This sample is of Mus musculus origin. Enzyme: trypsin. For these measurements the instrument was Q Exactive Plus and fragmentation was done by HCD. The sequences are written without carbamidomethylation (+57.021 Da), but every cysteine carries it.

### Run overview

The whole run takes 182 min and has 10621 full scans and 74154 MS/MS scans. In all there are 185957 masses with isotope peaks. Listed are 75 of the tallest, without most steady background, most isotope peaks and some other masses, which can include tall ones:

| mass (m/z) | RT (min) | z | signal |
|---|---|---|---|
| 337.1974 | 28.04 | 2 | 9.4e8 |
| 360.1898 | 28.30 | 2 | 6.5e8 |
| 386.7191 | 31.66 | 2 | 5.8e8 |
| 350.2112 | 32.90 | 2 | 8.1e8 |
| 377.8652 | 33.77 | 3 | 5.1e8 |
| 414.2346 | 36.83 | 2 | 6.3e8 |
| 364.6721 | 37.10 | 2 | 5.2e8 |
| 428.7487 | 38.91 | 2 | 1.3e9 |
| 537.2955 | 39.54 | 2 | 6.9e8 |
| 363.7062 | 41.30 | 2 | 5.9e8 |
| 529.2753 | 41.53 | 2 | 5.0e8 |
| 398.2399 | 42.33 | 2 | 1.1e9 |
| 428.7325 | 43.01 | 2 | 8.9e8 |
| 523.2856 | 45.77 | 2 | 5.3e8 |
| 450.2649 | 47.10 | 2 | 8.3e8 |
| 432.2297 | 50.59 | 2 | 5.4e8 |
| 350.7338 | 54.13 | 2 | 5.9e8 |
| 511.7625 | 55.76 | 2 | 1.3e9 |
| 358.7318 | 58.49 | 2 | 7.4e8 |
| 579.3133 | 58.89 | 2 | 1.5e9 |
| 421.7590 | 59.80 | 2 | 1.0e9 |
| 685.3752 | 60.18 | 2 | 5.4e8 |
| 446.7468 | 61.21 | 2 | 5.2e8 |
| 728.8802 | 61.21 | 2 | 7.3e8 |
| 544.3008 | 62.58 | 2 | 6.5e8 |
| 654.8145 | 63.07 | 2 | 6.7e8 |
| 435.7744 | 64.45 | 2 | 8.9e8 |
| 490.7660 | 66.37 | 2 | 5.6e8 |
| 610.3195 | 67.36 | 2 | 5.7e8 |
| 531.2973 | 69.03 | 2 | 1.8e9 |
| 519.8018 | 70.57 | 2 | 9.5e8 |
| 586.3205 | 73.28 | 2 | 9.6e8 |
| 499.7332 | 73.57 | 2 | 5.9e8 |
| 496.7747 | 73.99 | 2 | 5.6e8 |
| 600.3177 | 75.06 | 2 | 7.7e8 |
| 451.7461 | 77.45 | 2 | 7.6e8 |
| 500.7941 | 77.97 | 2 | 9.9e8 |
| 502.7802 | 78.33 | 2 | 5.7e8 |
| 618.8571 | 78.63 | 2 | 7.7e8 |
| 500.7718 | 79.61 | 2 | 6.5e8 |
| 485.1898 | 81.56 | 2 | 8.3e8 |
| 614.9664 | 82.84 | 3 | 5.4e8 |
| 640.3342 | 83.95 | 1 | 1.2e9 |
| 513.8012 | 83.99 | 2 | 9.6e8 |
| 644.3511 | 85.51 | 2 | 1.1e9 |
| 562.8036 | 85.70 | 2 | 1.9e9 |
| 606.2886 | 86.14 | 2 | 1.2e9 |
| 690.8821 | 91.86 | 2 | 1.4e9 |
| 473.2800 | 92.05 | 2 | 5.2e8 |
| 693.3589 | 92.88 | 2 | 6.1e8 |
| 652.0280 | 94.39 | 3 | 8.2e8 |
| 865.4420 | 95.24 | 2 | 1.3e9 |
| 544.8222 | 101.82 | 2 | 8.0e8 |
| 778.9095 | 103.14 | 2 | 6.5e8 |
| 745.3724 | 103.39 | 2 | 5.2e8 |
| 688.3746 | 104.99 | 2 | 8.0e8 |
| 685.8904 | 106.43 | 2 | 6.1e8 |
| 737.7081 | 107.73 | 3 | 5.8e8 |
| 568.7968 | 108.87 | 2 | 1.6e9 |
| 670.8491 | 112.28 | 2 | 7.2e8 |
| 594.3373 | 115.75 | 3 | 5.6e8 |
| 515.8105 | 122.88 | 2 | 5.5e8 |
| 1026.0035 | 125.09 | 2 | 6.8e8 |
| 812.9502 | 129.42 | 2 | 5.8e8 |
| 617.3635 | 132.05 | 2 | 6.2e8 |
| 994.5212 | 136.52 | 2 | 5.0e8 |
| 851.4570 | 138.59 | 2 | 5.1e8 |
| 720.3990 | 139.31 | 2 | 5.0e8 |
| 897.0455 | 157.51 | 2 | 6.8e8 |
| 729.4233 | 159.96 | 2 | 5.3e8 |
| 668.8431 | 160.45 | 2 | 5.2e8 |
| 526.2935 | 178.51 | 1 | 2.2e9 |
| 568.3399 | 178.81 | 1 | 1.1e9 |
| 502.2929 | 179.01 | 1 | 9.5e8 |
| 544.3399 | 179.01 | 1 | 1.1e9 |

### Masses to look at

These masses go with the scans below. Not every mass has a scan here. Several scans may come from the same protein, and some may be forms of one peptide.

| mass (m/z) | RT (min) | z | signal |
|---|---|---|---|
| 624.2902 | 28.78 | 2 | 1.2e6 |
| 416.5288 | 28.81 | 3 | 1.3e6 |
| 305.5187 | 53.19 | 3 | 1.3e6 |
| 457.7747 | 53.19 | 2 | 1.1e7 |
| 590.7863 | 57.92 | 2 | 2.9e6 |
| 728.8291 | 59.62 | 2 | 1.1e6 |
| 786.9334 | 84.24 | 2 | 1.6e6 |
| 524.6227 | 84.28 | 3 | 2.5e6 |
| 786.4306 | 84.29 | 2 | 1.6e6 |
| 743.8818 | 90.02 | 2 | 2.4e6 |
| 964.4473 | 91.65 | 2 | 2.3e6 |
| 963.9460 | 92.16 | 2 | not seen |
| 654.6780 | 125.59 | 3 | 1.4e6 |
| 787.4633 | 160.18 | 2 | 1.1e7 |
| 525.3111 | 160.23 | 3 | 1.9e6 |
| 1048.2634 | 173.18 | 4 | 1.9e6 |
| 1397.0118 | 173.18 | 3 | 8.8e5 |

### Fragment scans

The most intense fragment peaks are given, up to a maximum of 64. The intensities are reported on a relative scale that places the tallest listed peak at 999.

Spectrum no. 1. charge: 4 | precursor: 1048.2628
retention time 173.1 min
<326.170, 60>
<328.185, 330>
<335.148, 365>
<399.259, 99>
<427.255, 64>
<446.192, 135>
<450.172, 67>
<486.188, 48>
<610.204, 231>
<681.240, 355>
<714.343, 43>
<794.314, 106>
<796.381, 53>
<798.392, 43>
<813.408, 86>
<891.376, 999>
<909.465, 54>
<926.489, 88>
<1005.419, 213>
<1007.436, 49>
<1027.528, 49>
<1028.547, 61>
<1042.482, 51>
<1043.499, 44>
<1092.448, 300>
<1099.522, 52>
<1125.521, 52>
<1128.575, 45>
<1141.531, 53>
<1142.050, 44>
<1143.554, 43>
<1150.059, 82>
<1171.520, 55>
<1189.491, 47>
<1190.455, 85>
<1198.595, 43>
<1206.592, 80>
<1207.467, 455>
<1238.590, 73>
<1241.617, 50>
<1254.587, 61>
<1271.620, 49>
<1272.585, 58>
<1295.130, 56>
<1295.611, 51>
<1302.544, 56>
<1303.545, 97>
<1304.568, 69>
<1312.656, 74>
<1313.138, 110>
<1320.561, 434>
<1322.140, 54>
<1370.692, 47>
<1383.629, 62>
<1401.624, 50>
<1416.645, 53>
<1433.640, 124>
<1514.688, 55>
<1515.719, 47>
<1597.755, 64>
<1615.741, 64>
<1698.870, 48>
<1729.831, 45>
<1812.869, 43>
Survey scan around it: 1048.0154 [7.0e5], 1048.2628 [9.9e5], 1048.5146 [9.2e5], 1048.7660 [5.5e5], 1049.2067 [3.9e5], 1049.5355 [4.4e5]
Plausible peptides:
1) VLN(+0.98)VSGNQLTTLEESAFHSVGNLETLILDSNPLACDCR via the M+2 peak (prob. 0.90)
From: Leucine-rich repeat and immunoglobulin-like domain-containing nogo receptor-interacting protein 1 (Lingo1, Q9D1T0)
Assigned peaks:
335.148 → y2
450.172 → y3
610.204 → y4
681.240 → y5
891.376 → y7
446.192 → y7^2
1005.419 → y8
1092.448 → y9
1207.467 → y10
1320.561 → y11
1433.640 → y12
1254.587 → y34^3
328.185 → b3
427.255 → b4
813.408 → b8
926.489 → b9
1027.528 → b10
1128.575 → b11
1150.059 → b22^2
1206.592 → b23^2
1190.455 → y10-17
1302.544 → y11-18
1303.545 → y11-17
796.381 → b8-17
909.465 → b9-17
1141.531 → b22-17^2
1313.138 → b25-17^2
399.259 → a4
1043.499 → precursor-17^4

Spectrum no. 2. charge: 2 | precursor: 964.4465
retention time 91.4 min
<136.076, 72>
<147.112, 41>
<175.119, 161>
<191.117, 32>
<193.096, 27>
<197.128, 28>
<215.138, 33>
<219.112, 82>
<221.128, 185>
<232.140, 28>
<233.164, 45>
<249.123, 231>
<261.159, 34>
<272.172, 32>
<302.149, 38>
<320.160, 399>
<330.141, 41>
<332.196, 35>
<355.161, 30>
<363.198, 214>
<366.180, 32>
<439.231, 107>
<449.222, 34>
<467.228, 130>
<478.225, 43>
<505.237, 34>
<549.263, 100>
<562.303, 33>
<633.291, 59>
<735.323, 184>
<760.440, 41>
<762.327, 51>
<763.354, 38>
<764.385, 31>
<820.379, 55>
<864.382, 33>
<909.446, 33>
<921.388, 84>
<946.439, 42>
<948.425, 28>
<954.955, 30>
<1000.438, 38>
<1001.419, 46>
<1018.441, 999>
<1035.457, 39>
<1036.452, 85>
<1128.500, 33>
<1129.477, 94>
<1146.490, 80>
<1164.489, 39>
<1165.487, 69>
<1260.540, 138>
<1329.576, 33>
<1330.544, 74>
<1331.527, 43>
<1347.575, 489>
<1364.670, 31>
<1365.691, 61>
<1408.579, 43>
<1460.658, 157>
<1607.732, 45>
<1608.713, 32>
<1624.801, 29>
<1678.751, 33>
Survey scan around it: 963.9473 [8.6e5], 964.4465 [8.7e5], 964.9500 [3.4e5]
Plausible peptides:
1) TFAFISNQPGEGEAN(+0.98)STR via the M+1 peak (prob. 0.70)
2) another sequence or form (prob. 0.30)
From: Leucine-rich repeat and immunoglobulin-like domain-containing nogo receptor-interacting protein 1 (Lingo1, Q9D1T0), if the peptide is right
Assigned peaks:
175.119 → y1
363.198 → y3
478.225 → y4
549.263 → y5
735.323 → y7
921.388 → y9
1018.441 → y10
1146.490 → y11
1260.540 → y12
1347.575 → y13
1460.658 → y14
1607.732 → y15
1678.751 → y16
249.123 → b2
320.160 → b3
467.228 → b4
909.446 → b8
1000.438 → y10-18
1001.419 → y10-17
1129.477 → y11-17
1330.544 → y13-17
302.149 → b3-18
449.222 → b4-18
562.303 → b5-18
221.128 → a2
439.231 → a4
191.117 → int FA-28
219.112 → int FA
233.164 → int FI-28
261.159 → int FI
330.141 → int SNQ
332.196 → int AFI
366.180 → int FAF

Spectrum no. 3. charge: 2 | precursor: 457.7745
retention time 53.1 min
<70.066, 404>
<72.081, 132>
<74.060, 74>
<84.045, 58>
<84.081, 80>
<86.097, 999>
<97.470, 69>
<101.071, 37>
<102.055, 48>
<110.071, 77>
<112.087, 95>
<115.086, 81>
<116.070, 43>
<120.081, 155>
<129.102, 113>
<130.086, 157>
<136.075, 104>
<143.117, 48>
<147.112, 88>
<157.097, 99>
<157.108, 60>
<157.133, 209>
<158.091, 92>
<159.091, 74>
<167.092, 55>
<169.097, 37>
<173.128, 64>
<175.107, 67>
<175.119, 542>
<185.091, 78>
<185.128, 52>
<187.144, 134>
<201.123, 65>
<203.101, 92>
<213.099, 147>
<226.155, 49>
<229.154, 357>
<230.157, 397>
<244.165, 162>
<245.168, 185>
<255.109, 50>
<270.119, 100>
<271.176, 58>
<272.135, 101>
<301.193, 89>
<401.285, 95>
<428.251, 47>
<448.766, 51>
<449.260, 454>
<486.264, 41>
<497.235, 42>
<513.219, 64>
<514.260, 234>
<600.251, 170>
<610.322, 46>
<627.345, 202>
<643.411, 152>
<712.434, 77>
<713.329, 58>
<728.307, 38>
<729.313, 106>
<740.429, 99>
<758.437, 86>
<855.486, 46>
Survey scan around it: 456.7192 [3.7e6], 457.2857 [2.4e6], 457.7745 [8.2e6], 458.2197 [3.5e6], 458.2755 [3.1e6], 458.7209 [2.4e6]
Plausible peptides:
1) RDLEIIR (prob. 0.99)
From: LYR motif-containing protein 4 (Lyrm4, Q8K215) (or a close relative)
Assigned peaks:
175.119 → y1
401.285 → y3
643.411 → y5
758.437 → y6
272.135 → b2
514.260 → b4
627.345 → b5
740.429 → b6
157.108 → y1-18
158.091 → y1-17
271.176 → y2-17
255.109 → b2-17
497.235 → b4-17
610.322 → b5-17
486.264 → a4
712.434 → a6
448.766 → precursor-18^2
449.260 → precursor-17^2
84.045 → E-18 immonium
86.097 → L/I immonium
102.055 → E immonium
112.087 → R-17 immonium

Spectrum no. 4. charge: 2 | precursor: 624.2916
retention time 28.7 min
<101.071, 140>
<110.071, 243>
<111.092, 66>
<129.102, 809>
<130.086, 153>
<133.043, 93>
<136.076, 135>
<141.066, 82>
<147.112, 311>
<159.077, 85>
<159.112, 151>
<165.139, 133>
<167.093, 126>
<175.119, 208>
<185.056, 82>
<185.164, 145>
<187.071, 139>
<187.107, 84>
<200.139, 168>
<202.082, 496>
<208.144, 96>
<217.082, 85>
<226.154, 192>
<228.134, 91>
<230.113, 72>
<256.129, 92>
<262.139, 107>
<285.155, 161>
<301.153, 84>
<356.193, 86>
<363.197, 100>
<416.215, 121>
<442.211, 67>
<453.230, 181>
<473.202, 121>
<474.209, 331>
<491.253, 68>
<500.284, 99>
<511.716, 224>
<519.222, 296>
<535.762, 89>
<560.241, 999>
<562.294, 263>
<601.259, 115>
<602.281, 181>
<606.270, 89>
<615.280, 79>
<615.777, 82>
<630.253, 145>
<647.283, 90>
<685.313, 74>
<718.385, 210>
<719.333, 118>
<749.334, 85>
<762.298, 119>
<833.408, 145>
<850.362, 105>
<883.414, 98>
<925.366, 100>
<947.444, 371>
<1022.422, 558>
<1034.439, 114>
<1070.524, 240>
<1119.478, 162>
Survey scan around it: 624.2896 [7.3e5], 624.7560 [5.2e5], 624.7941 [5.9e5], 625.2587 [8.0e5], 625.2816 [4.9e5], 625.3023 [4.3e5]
Plausible peptides:
1) KPPYDQPCDK (prob. 0.99)
From: MAGUK p55 subfamily member 3 (Mpp3, O88910)
Assigned peaks:
147.112 → y1
262.139 → y2
519.222 → y4
647.283 → y5
925.366 → y7
1022.422 → y8
511.716 → y8^2
1119.478 → y9
560.241 → y9^2
226.154 → b2
301.153 → b5^2
129.102 → y1-18
130.086 → y1-17
630.253 → y5-17
208.144 → b2-18
615.280 → precursor-18^2
615.777 → precursor-17^2
473.202 → int PPYD
601.259 → int PPYDQ
101.071 → Q immonium
133.043 → C(cam) immonium
136.076 → Y immonium
Likely interfering peptide: SNVNDGVAQSTR, 2+, precursor 624.30. Ions: y1 175.119, b2 202.082, y3 363.197, y4 491.253, y5 562.294, y7 718.385, y8 833.408

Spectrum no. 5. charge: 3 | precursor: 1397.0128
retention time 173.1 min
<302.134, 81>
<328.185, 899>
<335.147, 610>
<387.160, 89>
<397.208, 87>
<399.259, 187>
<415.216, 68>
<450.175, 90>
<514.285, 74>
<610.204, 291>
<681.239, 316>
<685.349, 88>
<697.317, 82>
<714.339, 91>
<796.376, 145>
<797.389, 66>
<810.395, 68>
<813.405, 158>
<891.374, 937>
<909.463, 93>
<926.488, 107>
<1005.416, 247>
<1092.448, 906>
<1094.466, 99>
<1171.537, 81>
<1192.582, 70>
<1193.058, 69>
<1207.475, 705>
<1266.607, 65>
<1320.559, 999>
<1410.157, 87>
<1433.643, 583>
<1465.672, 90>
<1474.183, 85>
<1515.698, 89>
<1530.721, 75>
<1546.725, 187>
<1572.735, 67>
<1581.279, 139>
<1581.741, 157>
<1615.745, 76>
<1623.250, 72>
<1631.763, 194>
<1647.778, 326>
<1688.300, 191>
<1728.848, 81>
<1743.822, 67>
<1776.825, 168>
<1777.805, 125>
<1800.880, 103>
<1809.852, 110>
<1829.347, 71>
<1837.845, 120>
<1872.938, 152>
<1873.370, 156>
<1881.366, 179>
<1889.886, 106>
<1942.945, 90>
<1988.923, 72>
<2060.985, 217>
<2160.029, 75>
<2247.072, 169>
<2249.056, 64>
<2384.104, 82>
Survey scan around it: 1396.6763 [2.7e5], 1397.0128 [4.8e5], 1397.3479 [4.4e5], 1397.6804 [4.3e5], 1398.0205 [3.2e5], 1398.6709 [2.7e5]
Plausible peptides:
1) VLN(+0.98)VSGNQLTTLEESAFHSVGNLETLILDSNPLACDCR via the M+1 peak (prob. 0.90)
From: Leucine-rich repeat and immunoglobulin-like domain-containing nogo receptor-interacting protein 1 (Lingo1, Q9D1T0)
Assigned peaks:
335.147 → y2
450.175 → y3
610.204 → y4
681.239 → y5
891.374 → y7
1005.416 → y8
1092.448 → y9
1207.475 → y10
1320.559 → y11
1433.643 → y12
1546.725 → y13
1647.778 → y14
1776.825 → y15
1889.886 → y16
2060.985 → y18
2160.029 → y19
2247.072 → y20
2384.104 → y21
1474.183 → y26^2
1530.721 → y27^2
1631.763 → y29^2
1688.300 → y30^2
1837.845 → y33^2
1881.366 → y34^2
328.185 → b3
514.285 → b5
685.349 → b7
813.405 → b8
926.488 → b9
1465.672 → y26-17^2
1572.735 → y28-17^2
1623.250 → y29-17^2
1743.822 → y31-17^2
1829.347 → y33-17^2
796.376 → b8-17
909.463 → b9-17
302.134 → int N(+0.98)VS
387.160 → int SGNQ
415.216 → int LN(+0.98)VS

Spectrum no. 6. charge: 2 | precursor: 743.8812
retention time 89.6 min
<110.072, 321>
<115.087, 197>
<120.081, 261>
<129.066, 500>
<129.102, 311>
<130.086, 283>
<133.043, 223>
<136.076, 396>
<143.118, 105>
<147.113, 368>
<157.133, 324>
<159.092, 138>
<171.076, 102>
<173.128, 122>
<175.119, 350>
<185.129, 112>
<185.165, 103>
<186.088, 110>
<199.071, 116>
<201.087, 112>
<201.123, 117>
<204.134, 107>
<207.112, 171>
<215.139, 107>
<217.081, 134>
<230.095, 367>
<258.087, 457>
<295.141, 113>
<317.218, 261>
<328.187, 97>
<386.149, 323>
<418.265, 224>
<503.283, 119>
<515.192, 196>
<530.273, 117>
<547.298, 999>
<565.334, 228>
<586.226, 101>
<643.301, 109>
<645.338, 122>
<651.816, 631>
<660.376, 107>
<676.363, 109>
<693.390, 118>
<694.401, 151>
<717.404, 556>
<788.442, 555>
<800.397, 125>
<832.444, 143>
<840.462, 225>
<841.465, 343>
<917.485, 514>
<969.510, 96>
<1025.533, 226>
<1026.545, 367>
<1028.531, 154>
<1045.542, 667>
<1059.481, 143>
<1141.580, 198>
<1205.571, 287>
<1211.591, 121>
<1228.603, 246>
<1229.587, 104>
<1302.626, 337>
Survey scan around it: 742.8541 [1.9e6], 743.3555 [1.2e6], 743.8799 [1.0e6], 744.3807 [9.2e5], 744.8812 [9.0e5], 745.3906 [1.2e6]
Plausible peptides:
1) AIPCQEAGLPFQR (prob. 0.99)
From: MAGUK p55 subfamily member 3 (Mpp3, O88910)
Assigned peaks:
175.119 → y1
547.298 → y4
717.404 → y6
788.442 → y7
917.485 → y8
1045.542 → y9
1205.571 → y10
1302.626 → y11
651.816 → y11^2
185.129 → b2
530.273 → y4-17
643.301 → y11-17^2
157.133 → a2
386.149 → int PCQ
515.192 → int PCQE
586.226 → int PCQEA
120.081 → F immonium
133.043 → C(cam) immonium

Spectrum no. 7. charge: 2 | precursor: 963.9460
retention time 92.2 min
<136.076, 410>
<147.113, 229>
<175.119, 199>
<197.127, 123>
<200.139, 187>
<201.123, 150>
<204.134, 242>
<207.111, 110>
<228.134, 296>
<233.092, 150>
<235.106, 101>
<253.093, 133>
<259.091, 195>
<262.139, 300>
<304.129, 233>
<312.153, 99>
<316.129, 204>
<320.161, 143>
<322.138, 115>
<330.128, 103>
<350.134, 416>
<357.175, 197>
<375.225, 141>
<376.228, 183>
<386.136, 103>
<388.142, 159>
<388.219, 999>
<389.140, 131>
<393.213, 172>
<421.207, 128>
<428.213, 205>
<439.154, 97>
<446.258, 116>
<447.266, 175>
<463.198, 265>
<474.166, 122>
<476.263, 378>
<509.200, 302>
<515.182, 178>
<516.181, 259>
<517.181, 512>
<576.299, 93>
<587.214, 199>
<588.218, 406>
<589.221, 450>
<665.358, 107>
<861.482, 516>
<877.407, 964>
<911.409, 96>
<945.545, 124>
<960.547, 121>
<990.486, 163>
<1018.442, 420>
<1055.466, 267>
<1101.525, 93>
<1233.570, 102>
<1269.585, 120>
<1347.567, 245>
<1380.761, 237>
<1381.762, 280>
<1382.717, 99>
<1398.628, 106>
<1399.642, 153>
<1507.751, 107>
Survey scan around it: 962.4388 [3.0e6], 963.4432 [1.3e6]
Plausible peptides: unassigned

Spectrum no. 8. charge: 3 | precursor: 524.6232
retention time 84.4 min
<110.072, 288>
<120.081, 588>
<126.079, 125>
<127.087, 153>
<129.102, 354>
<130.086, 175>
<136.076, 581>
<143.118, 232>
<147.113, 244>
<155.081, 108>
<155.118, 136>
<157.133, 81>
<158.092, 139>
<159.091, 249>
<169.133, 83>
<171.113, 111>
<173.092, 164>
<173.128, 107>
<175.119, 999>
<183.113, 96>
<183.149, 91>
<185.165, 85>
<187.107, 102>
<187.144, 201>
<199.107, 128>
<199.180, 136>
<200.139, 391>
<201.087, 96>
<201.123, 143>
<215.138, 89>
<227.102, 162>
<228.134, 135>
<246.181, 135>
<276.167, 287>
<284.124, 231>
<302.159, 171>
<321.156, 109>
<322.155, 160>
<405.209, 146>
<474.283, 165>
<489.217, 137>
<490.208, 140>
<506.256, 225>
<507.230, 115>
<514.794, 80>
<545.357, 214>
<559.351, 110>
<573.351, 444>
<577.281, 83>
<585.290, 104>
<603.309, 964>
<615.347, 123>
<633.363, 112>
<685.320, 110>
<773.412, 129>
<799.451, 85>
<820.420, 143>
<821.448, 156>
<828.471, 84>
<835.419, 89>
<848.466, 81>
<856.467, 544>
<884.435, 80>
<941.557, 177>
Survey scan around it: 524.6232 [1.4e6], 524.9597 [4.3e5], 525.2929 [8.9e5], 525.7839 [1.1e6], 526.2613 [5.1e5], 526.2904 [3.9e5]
Plausible peptides:
1) RFVAVPEGIPTETR (prob. 0.99)
From: Leucine-rich repeat and immunoglobulin-like domain-containing nogo receptor-interacting protein 1 (Lingo1, Q9D1T0)
Assigned peaks:
175.119 → y1
276.167 → y2
405.209 → y3
506.256 → y4
603.309 → y5
302.159 → y5^2
773.412 → y7
474.283 → b4
573.351 → b5
799.451 → b7
856.467 → b8
158.092 → y1-17
545.357 → a5
828.471 → a8
284.124 → int PEG
120.081 → F immonium

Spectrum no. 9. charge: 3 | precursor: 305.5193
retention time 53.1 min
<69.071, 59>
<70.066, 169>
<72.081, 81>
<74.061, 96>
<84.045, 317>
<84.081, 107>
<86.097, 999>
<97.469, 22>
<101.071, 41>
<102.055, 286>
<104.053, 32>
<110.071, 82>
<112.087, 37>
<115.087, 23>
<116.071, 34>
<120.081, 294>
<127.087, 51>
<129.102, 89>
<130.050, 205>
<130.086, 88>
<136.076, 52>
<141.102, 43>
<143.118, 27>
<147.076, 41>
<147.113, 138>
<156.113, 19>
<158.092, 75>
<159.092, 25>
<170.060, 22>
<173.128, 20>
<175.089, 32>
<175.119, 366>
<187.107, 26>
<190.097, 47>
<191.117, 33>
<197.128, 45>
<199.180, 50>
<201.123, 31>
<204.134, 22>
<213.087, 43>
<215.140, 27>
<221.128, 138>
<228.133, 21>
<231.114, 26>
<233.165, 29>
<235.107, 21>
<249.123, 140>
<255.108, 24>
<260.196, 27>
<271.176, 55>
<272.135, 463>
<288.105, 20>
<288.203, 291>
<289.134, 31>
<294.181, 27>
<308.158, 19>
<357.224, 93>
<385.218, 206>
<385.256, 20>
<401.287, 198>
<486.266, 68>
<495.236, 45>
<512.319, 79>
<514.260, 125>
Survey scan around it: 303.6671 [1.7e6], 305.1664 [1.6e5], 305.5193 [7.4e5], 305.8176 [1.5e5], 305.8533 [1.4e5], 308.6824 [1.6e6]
The same neutral mass as scan 3, at another charge and at about the same time. Shared peaks include that scan's b2, b4, y1 and y3.
Plausible peptides:
1) RDLEIIR (prob. 0.95)
From: LYR motif-containing protein 4 (Lyrm4, Q8K215) (or a close relative)
Assigned peaks:
175.119 → y1
288.203 → y2
401.287 → y3
215.140 → y5^3
272.135 → b2
385.218 → b3
514.260 → b4
158.092 → y1-17
271.176 → y2-17
512.319 → y4-18
255.108 → b2-17
249.123 → b4-17^2
357.224 → a3
486.266 → a4
84.045 → E-18 immonium
86.097 → L/I immonium
102.055 → E immonium
112.087 → R-17 immonium

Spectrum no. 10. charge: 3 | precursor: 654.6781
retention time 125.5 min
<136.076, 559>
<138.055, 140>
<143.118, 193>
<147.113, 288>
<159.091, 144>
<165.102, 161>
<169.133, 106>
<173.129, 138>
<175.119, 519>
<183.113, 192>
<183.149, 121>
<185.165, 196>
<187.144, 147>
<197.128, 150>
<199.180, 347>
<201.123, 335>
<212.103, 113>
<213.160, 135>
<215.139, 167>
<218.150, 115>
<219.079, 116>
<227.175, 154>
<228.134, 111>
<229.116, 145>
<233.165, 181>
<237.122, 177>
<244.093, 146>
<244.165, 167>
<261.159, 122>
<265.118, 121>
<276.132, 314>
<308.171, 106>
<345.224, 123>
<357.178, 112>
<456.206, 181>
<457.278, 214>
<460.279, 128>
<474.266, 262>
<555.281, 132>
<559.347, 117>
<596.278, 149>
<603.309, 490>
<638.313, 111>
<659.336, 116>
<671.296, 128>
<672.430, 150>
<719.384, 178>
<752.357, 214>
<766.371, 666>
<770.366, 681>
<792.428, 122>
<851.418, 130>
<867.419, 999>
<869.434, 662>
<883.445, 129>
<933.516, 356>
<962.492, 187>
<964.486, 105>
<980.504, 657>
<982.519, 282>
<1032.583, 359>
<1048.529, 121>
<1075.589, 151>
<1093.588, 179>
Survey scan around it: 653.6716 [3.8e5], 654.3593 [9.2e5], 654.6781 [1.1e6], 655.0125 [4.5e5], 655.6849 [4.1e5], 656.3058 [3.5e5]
Plausible peptides:
1) VPTGAESQVLLTYEEVAR (prob. 0.99)
From: MAGUK p55 subfamily member 3 (Mpp3, O88910)
Assigned peaks:
175.119 → y1
345.224 → y3
474.266 → y4
603.309 → y5
766.371 → y6
867.419 → y7
980.504 → y8
1093.588 → y9
883.445 → y16^2
197.128 → b2
555.281 → b6
770.366 → b8
869.434 → b9
982.519 → b10
962.492 → y8-18
752.357 → b8-18
851.418 → b9-18
169.133 → a2
185.165 → int VL-28
187.144 → int LT-28
199.180 → int LL-28
201.123 → int EV-28
213.160 → int VL
215.139 → int LT
227.175 → int LL
228.134 → int QV
229.116 → int EV
237.122 → int TY-28
265.118 → int TY
456.206 → int PTGAE
136.076 → Y immonium

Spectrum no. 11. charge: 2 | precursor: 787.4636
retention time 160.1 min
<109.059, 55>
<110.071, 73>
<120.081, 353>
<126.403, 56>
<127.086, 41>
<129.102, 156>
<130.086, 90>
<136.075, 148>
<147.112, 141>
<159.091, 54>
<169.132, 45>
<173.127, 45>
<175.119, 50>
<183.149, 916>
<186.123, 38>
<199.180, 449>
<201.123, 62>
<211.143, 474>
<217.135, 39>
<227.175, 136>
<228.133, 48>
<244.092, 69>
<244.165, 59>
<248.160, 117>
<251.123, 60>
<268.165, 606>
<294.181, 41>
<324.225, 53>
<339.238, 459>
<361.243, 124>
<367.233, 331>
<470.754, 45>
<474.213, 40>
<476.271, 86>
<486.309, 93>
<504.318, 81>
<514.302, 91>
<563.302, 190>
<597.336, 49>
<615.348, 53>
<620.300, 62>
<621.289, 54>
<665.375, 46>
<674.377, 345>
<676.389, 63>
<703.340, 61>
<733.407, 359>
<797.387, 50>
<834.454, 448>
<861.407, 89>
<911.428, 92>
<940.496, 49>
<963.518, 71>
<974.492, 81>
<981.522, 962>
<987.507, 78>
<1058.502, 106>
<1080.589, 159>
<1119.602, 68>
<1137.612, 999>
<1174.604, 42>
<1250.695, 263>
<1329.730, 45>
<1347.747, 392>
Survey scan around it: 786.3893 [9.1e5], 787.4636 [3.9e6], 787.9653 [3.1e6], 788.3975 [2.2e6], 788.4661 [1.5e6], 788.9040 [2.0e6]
Plausible peptides:
1) LIPLGVFTGLSN(+0.98)LTK (prob. 0.99)
From: Leucine-rich repeat and immunoglobulin-like domain-containing nogo receptor-interacting protein 1 (Lingo1, Q9D1T0)
Assigned peaks:
147.112 → y1
248.160 → y2
361.243 → y3
476.271 → y4
563.302 → y5
676.389 → y6
733.407 → y7
834.454 → y8
981.522 → y9
1080.589 → y10
1137.612 → y11
1250.695 → y12
1347.747 → y13
674.377 → y13^2
227.175 → b2
324.225 → b3
129.102 → y1-18
130.086 → y1-17
963.518 → y9-18
1119.602 → y11-18
1329.730 → y13-18
665.375 → y13-18^2
199.180 → a2
173.127 → int LS-28
183.149 → int IP-28
201.123 → int LS
211.143 → int IP
268.165 → int PLG
367.233 → int PLGV
514.302 → int PLGVF
615.348 → int PLGVFT
120.081 → F immonium

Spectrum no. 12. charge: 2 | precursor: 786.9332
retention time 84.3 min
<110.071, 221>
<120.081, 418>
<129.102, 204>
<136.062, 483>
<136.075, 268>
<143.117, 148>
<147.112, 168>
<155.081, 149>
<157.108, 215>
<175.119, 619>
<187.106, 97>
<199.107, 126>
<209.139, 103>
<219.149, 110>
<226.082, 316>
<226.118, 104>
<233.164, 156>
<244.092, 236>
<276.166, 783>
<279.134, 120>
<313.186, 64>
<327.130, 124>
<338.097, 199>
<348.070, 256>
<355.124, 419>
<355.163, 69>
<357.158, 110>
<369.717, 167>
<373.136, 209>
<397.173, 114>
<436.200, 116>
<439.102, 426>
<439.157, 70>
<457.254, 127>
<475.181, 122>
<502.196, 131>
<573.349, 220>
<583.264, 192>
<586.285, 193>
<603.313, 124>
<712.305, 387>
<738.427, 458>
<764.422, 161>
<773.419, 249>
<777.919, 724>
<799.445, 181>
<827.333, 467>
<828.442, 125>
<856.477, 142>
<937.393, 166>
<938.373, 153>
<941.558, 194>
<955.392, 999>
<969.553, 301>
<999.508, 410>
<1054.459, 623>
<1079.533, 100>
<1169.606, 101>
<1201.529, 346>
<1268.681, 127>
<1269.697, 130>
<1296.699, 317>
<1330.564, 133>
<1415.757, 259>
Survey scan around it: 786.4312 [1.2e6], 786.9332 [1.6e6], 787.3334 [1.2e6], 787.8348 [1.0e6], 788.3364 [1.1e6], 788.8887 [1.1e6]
Plausible peptides:
1) RFVAVPEGIPTETR via the M+1 peak (prob. 0.99)
From: Leucine-rich repeat and immunoglobulin-like domain-containing nogo receptor-interacting protein 1 (Lingo1, Q9D1T0)
Assigned peaks:
175.119 → y1
276.166 → y2
603.313 → y5
773.419 → y7
999.508 → y9
1169.606 → y11
1268.681 → y12
1415.757 → y13
573.349 → b5
799.445 → b7
856.477 → b8
969.553 → b9
1296.699 → b12
157.108 → y1-18
586.285 → y5-17
457.254 → b4-17
941.558 → a9
777.919 → precursor-17^2
120.081 → F immonium

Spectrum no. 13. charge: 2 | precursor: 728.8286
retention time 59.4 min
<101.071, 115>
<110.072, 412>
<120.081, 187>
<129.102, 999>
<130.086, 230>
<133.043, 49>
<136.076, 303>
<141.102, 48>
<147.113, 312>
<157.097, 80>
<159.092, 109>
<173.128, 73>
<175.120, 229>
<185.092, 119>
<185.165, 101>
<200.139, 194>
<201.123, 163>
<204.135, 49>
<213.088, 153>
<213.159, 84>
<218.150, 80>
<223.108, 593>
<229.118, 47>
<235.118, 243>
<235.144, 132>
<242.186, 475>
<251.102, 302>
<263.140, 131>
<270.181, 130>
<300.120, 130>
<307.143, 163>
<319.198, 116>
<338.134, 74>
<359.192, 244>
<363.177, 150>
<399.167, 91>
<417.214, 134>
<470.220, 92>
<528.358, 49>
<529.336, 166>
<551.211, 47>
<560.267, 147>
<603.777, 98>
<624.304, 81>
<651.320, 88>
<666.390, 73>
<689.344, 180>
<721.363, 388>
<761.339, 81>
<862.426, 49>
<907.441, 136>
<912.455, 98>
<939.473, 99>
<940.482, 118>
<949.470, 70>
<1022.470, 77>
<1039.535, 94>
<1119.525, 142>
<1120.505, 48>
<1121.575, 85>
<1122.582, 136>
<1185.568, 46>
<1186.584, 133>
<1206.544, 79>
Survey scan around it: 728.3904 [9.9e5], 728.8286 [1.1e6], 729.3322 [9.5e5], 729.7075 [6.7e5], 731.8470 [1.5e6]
Plausible peptides:
1) SYSPDWPHQPN(+0.98)K (prob. 0.98)
From: Leucine-rich repeat and immunoglobulin-like domain-containing nogo receptor-interacting protein 1 (Lingo1, Q9D1T0)
Assigned peaks:
147.113 → y1
359.192 → y3
624.304 → y5
721.363 → y6
907.441 → y7
1022.470 → y8
1119.525 → y9
560.267 → y9^2
1206.544 → y10
603.777 → y10^2
251.102 → b2
338.134 → b3
129.102 → y1-18
130.086 → y1-17
470.220 → y4-17
223.108 → a2
300.120 → int SPD
363.177 → int PHQ
399.167 → int PDW
761.339 → int PDWPHQ
101.071 → Q immonium
110.072 → H immonium
136.076 → Y immonium
159.092 → W immonium

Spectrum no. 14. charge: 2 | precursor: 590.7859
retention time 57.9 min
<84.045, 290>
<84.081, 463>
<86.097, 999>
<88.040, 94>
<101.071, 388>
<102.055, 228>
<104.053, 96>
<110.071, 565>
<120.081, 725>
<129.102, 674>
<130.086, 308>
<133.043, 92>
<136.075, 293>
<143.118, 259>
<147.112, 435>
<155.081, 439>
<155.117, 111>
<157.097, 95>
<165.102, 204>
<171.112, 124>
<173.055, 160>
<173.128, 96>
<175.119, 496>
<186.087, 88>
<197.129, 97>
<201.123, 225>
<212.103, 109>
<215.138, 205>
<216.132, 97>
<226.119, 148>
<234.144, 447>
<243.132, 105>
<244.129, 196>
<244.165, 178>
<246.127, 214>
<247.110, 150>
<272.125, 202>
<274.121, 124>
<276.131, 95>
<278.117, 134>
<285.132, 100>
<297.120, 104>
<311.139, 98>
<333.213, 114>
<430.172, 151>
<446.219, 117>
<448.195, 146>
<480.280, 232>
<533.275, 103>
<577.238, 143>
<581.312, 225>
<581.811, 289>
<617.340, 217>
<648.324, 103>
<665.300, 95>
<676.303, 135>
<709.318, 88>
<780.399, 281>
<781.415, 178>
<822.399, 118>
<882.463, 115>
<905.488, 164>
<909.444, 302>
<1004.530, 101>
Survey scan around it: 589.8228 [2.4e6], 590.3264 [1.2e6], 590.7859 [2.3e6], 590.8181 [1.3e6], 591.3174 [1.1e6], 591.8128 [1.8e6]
Plausible peptides:
1) DGVEYHFVSK (prob. 0.99)
From: MAGUK p55 subfamily member 3 (Mpp3, O88910)
Assigned peaks:
147.112 → y1
234.144 → y2
333.213 → y3
480.280 → y4
617.340 → y5
780.399 → y6
909.444 → y7
533.275 → y9^2
173.055 → b2
272.125 → b3
129.102 → y1-18
130.086 → y1-17
216.132 → y2-18
446.219 → y7-18^2
88.040 → a1
244.129 → a3
430.172 → int EYH
448.195 → int YHF
577.238 → int EYHF
84.045 → E-18 immonium
84.081 → K-17 immonium
102.055 → E immonium
110.071 → H immonium
120.081 → F immonium
136.075 → Y immonium

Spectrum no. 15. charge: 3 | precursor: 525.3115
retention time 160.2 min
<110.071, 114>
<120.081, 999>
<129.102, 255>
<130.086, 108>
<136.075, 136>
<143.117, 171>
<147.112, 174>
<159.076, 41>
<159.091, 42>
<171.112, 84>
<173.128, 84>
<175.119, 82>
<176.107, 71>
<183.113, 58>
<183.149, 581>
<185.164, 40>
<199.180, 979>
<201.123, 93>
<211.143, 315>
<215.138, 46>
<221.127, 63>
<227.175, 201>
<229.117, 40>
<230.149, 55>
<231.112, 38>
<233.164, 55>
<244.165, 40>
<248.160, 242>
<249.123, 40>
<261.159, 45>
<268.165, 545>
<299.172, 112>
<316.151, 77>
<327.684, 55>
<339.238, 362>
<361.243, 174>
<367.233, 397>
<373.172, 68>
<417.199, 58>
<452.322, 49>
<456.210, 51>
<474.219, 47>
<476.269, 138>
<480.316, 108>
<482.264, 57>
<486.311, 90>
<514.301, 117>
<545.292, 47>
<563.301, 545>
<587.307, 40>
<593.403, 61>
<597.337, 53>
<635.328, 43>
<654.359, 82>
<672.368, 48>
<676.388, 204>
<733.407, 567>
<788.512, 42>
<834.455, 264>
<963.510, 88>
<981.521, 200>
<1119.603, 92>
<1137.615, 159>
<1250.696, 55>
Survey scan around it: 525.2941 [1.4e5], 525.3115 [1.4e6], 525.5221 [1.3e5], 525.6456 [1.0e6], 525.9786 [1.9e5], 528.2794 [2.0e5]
The same neutral mass as scan 11, at another charge and at about the same time. Recurring here: that scan's y4, y5, y6, y7, y8, y9, y11 and y12.
Plausible peptides:
1) LIPLGVFTGLSN(+0.98)LTK (prob. 0.99)
From: Leucine-rich repeat and immunoglobulin-like domain-containing nogo receptor-interacting protein 1 (Lingo1, Q9D1T0)
Assigned peaks:
147.112 → y1
248.160 → y2
361.243 → y3
476.269 → y4
563.301 → y5
676.388 → y6
733.407 → y7
834.455 → y8
981.521 → y9
1137.615 → y11
1250.696 → y12
227.175 → b2
593.403 → b6
129.102 → y1-18
130.086 → y1-17
230.149 → y2-18
545.292 → y5-18
963.510 → y9-18
482.264 → y9-18^2
1119.603 → y11-18
199.180 → a2
143.117 → int LG-28
159.076 → int TG
171.112 → int LG
173.128 → int LS-28
183.113 → int LS-18
183.149 → int IP-28
201.123 → int LS
211.143 → int IP
215.138 → int LT
221.127 → int FT-28
229.117 → int N(+0.98)L
231.112 → int FT-18
249.123 → int FT
268.165 → int PLG
316.151 → int LSN(+0.98)
367.233 → int PLGV
373.172 → int GLSN(+0.98)
417.199 → int SN(+0.98)LT
514.301 → int PLGVF
120.081 → F immonium

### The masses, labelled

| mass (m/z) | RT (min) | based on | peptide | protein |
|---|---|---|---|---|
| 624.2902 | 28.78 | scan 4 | KPPYDQPCDK | Mpp3 |
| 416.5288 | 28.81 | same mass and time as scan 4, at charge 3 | KPPYDQPCDK | Mpp3 |
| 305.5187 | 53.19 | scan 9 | RDLEIIR | Lyrm4 (or a close relative) |
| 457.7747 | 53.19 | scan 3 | RDLEIIR | Lyrm4 (or a close relative) |
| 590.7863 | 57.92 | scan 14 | DGVEYHFVSK | Mpp3 |
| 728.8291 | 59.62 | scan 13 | SYSPDWPHQPN(+0.98)K | Lingo1 |
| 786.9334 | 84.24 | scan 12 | RFVAVPEGIPTETR via the M+1 peak | Lingo1 |
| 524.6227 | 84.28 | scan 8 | RFVAVPEGIPTETR | Lingo1 |
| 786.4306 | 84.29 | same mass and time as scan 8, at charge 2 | RFVAVPEGIPTETR | Lingo1 |
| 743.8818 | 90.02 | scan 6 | AIPCQEAGLPFQR | Mpp3 |
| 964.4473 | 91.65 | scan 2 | TFAFISNQPGEGEAN(+0.98)STR via the M+1 peak (uncertain) | Lingo1, if the peptide is right |
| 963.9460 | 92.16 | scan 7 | unknown | - |
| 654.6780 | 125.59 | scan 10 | VPTGAESQVLLTYEEVAR | Mpp3 |
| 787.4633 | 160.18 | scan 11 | LIPLGVFTGLSN(+0.98)LTK | Lingo1 |
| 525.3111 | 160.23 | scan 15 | LIPLGVFTGLSN(+0.98)LTK | Lingo1 |
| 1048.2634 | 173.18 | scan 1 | VLN(+0.98)VSGNQLTTLEESAFHSVGNLETLILDSNPLACDCR via the M+2 peak | Lingo1 |
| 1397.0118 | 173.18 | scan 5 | VLN(+0.98)VSGNQLTTLEESAFHSVGNLETLILDSNPLACDCR via the M+1 peak | Lingo1 |

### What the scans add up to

- Scans 1, 5, 8, 11, 12, 13 and 15: 4 peptides of Leucine-rich repeat and immunoglobulin-like domain-containing nogo receptor-interacting protein 1 (Lingo1, Q9D1T0). These scans cover residues 55-68, 127-141, 333-370 and 510-521 of its 614 residues. Scan 2 may belong here too.
- Scans 4, 6, 10 and 14: 4 peptides of MAGUK p55 subfamily member 3 (Mpp3, O88910). These scans cover residues 244-256, 313-322, 359-376 and 430-439 of its 568 residues.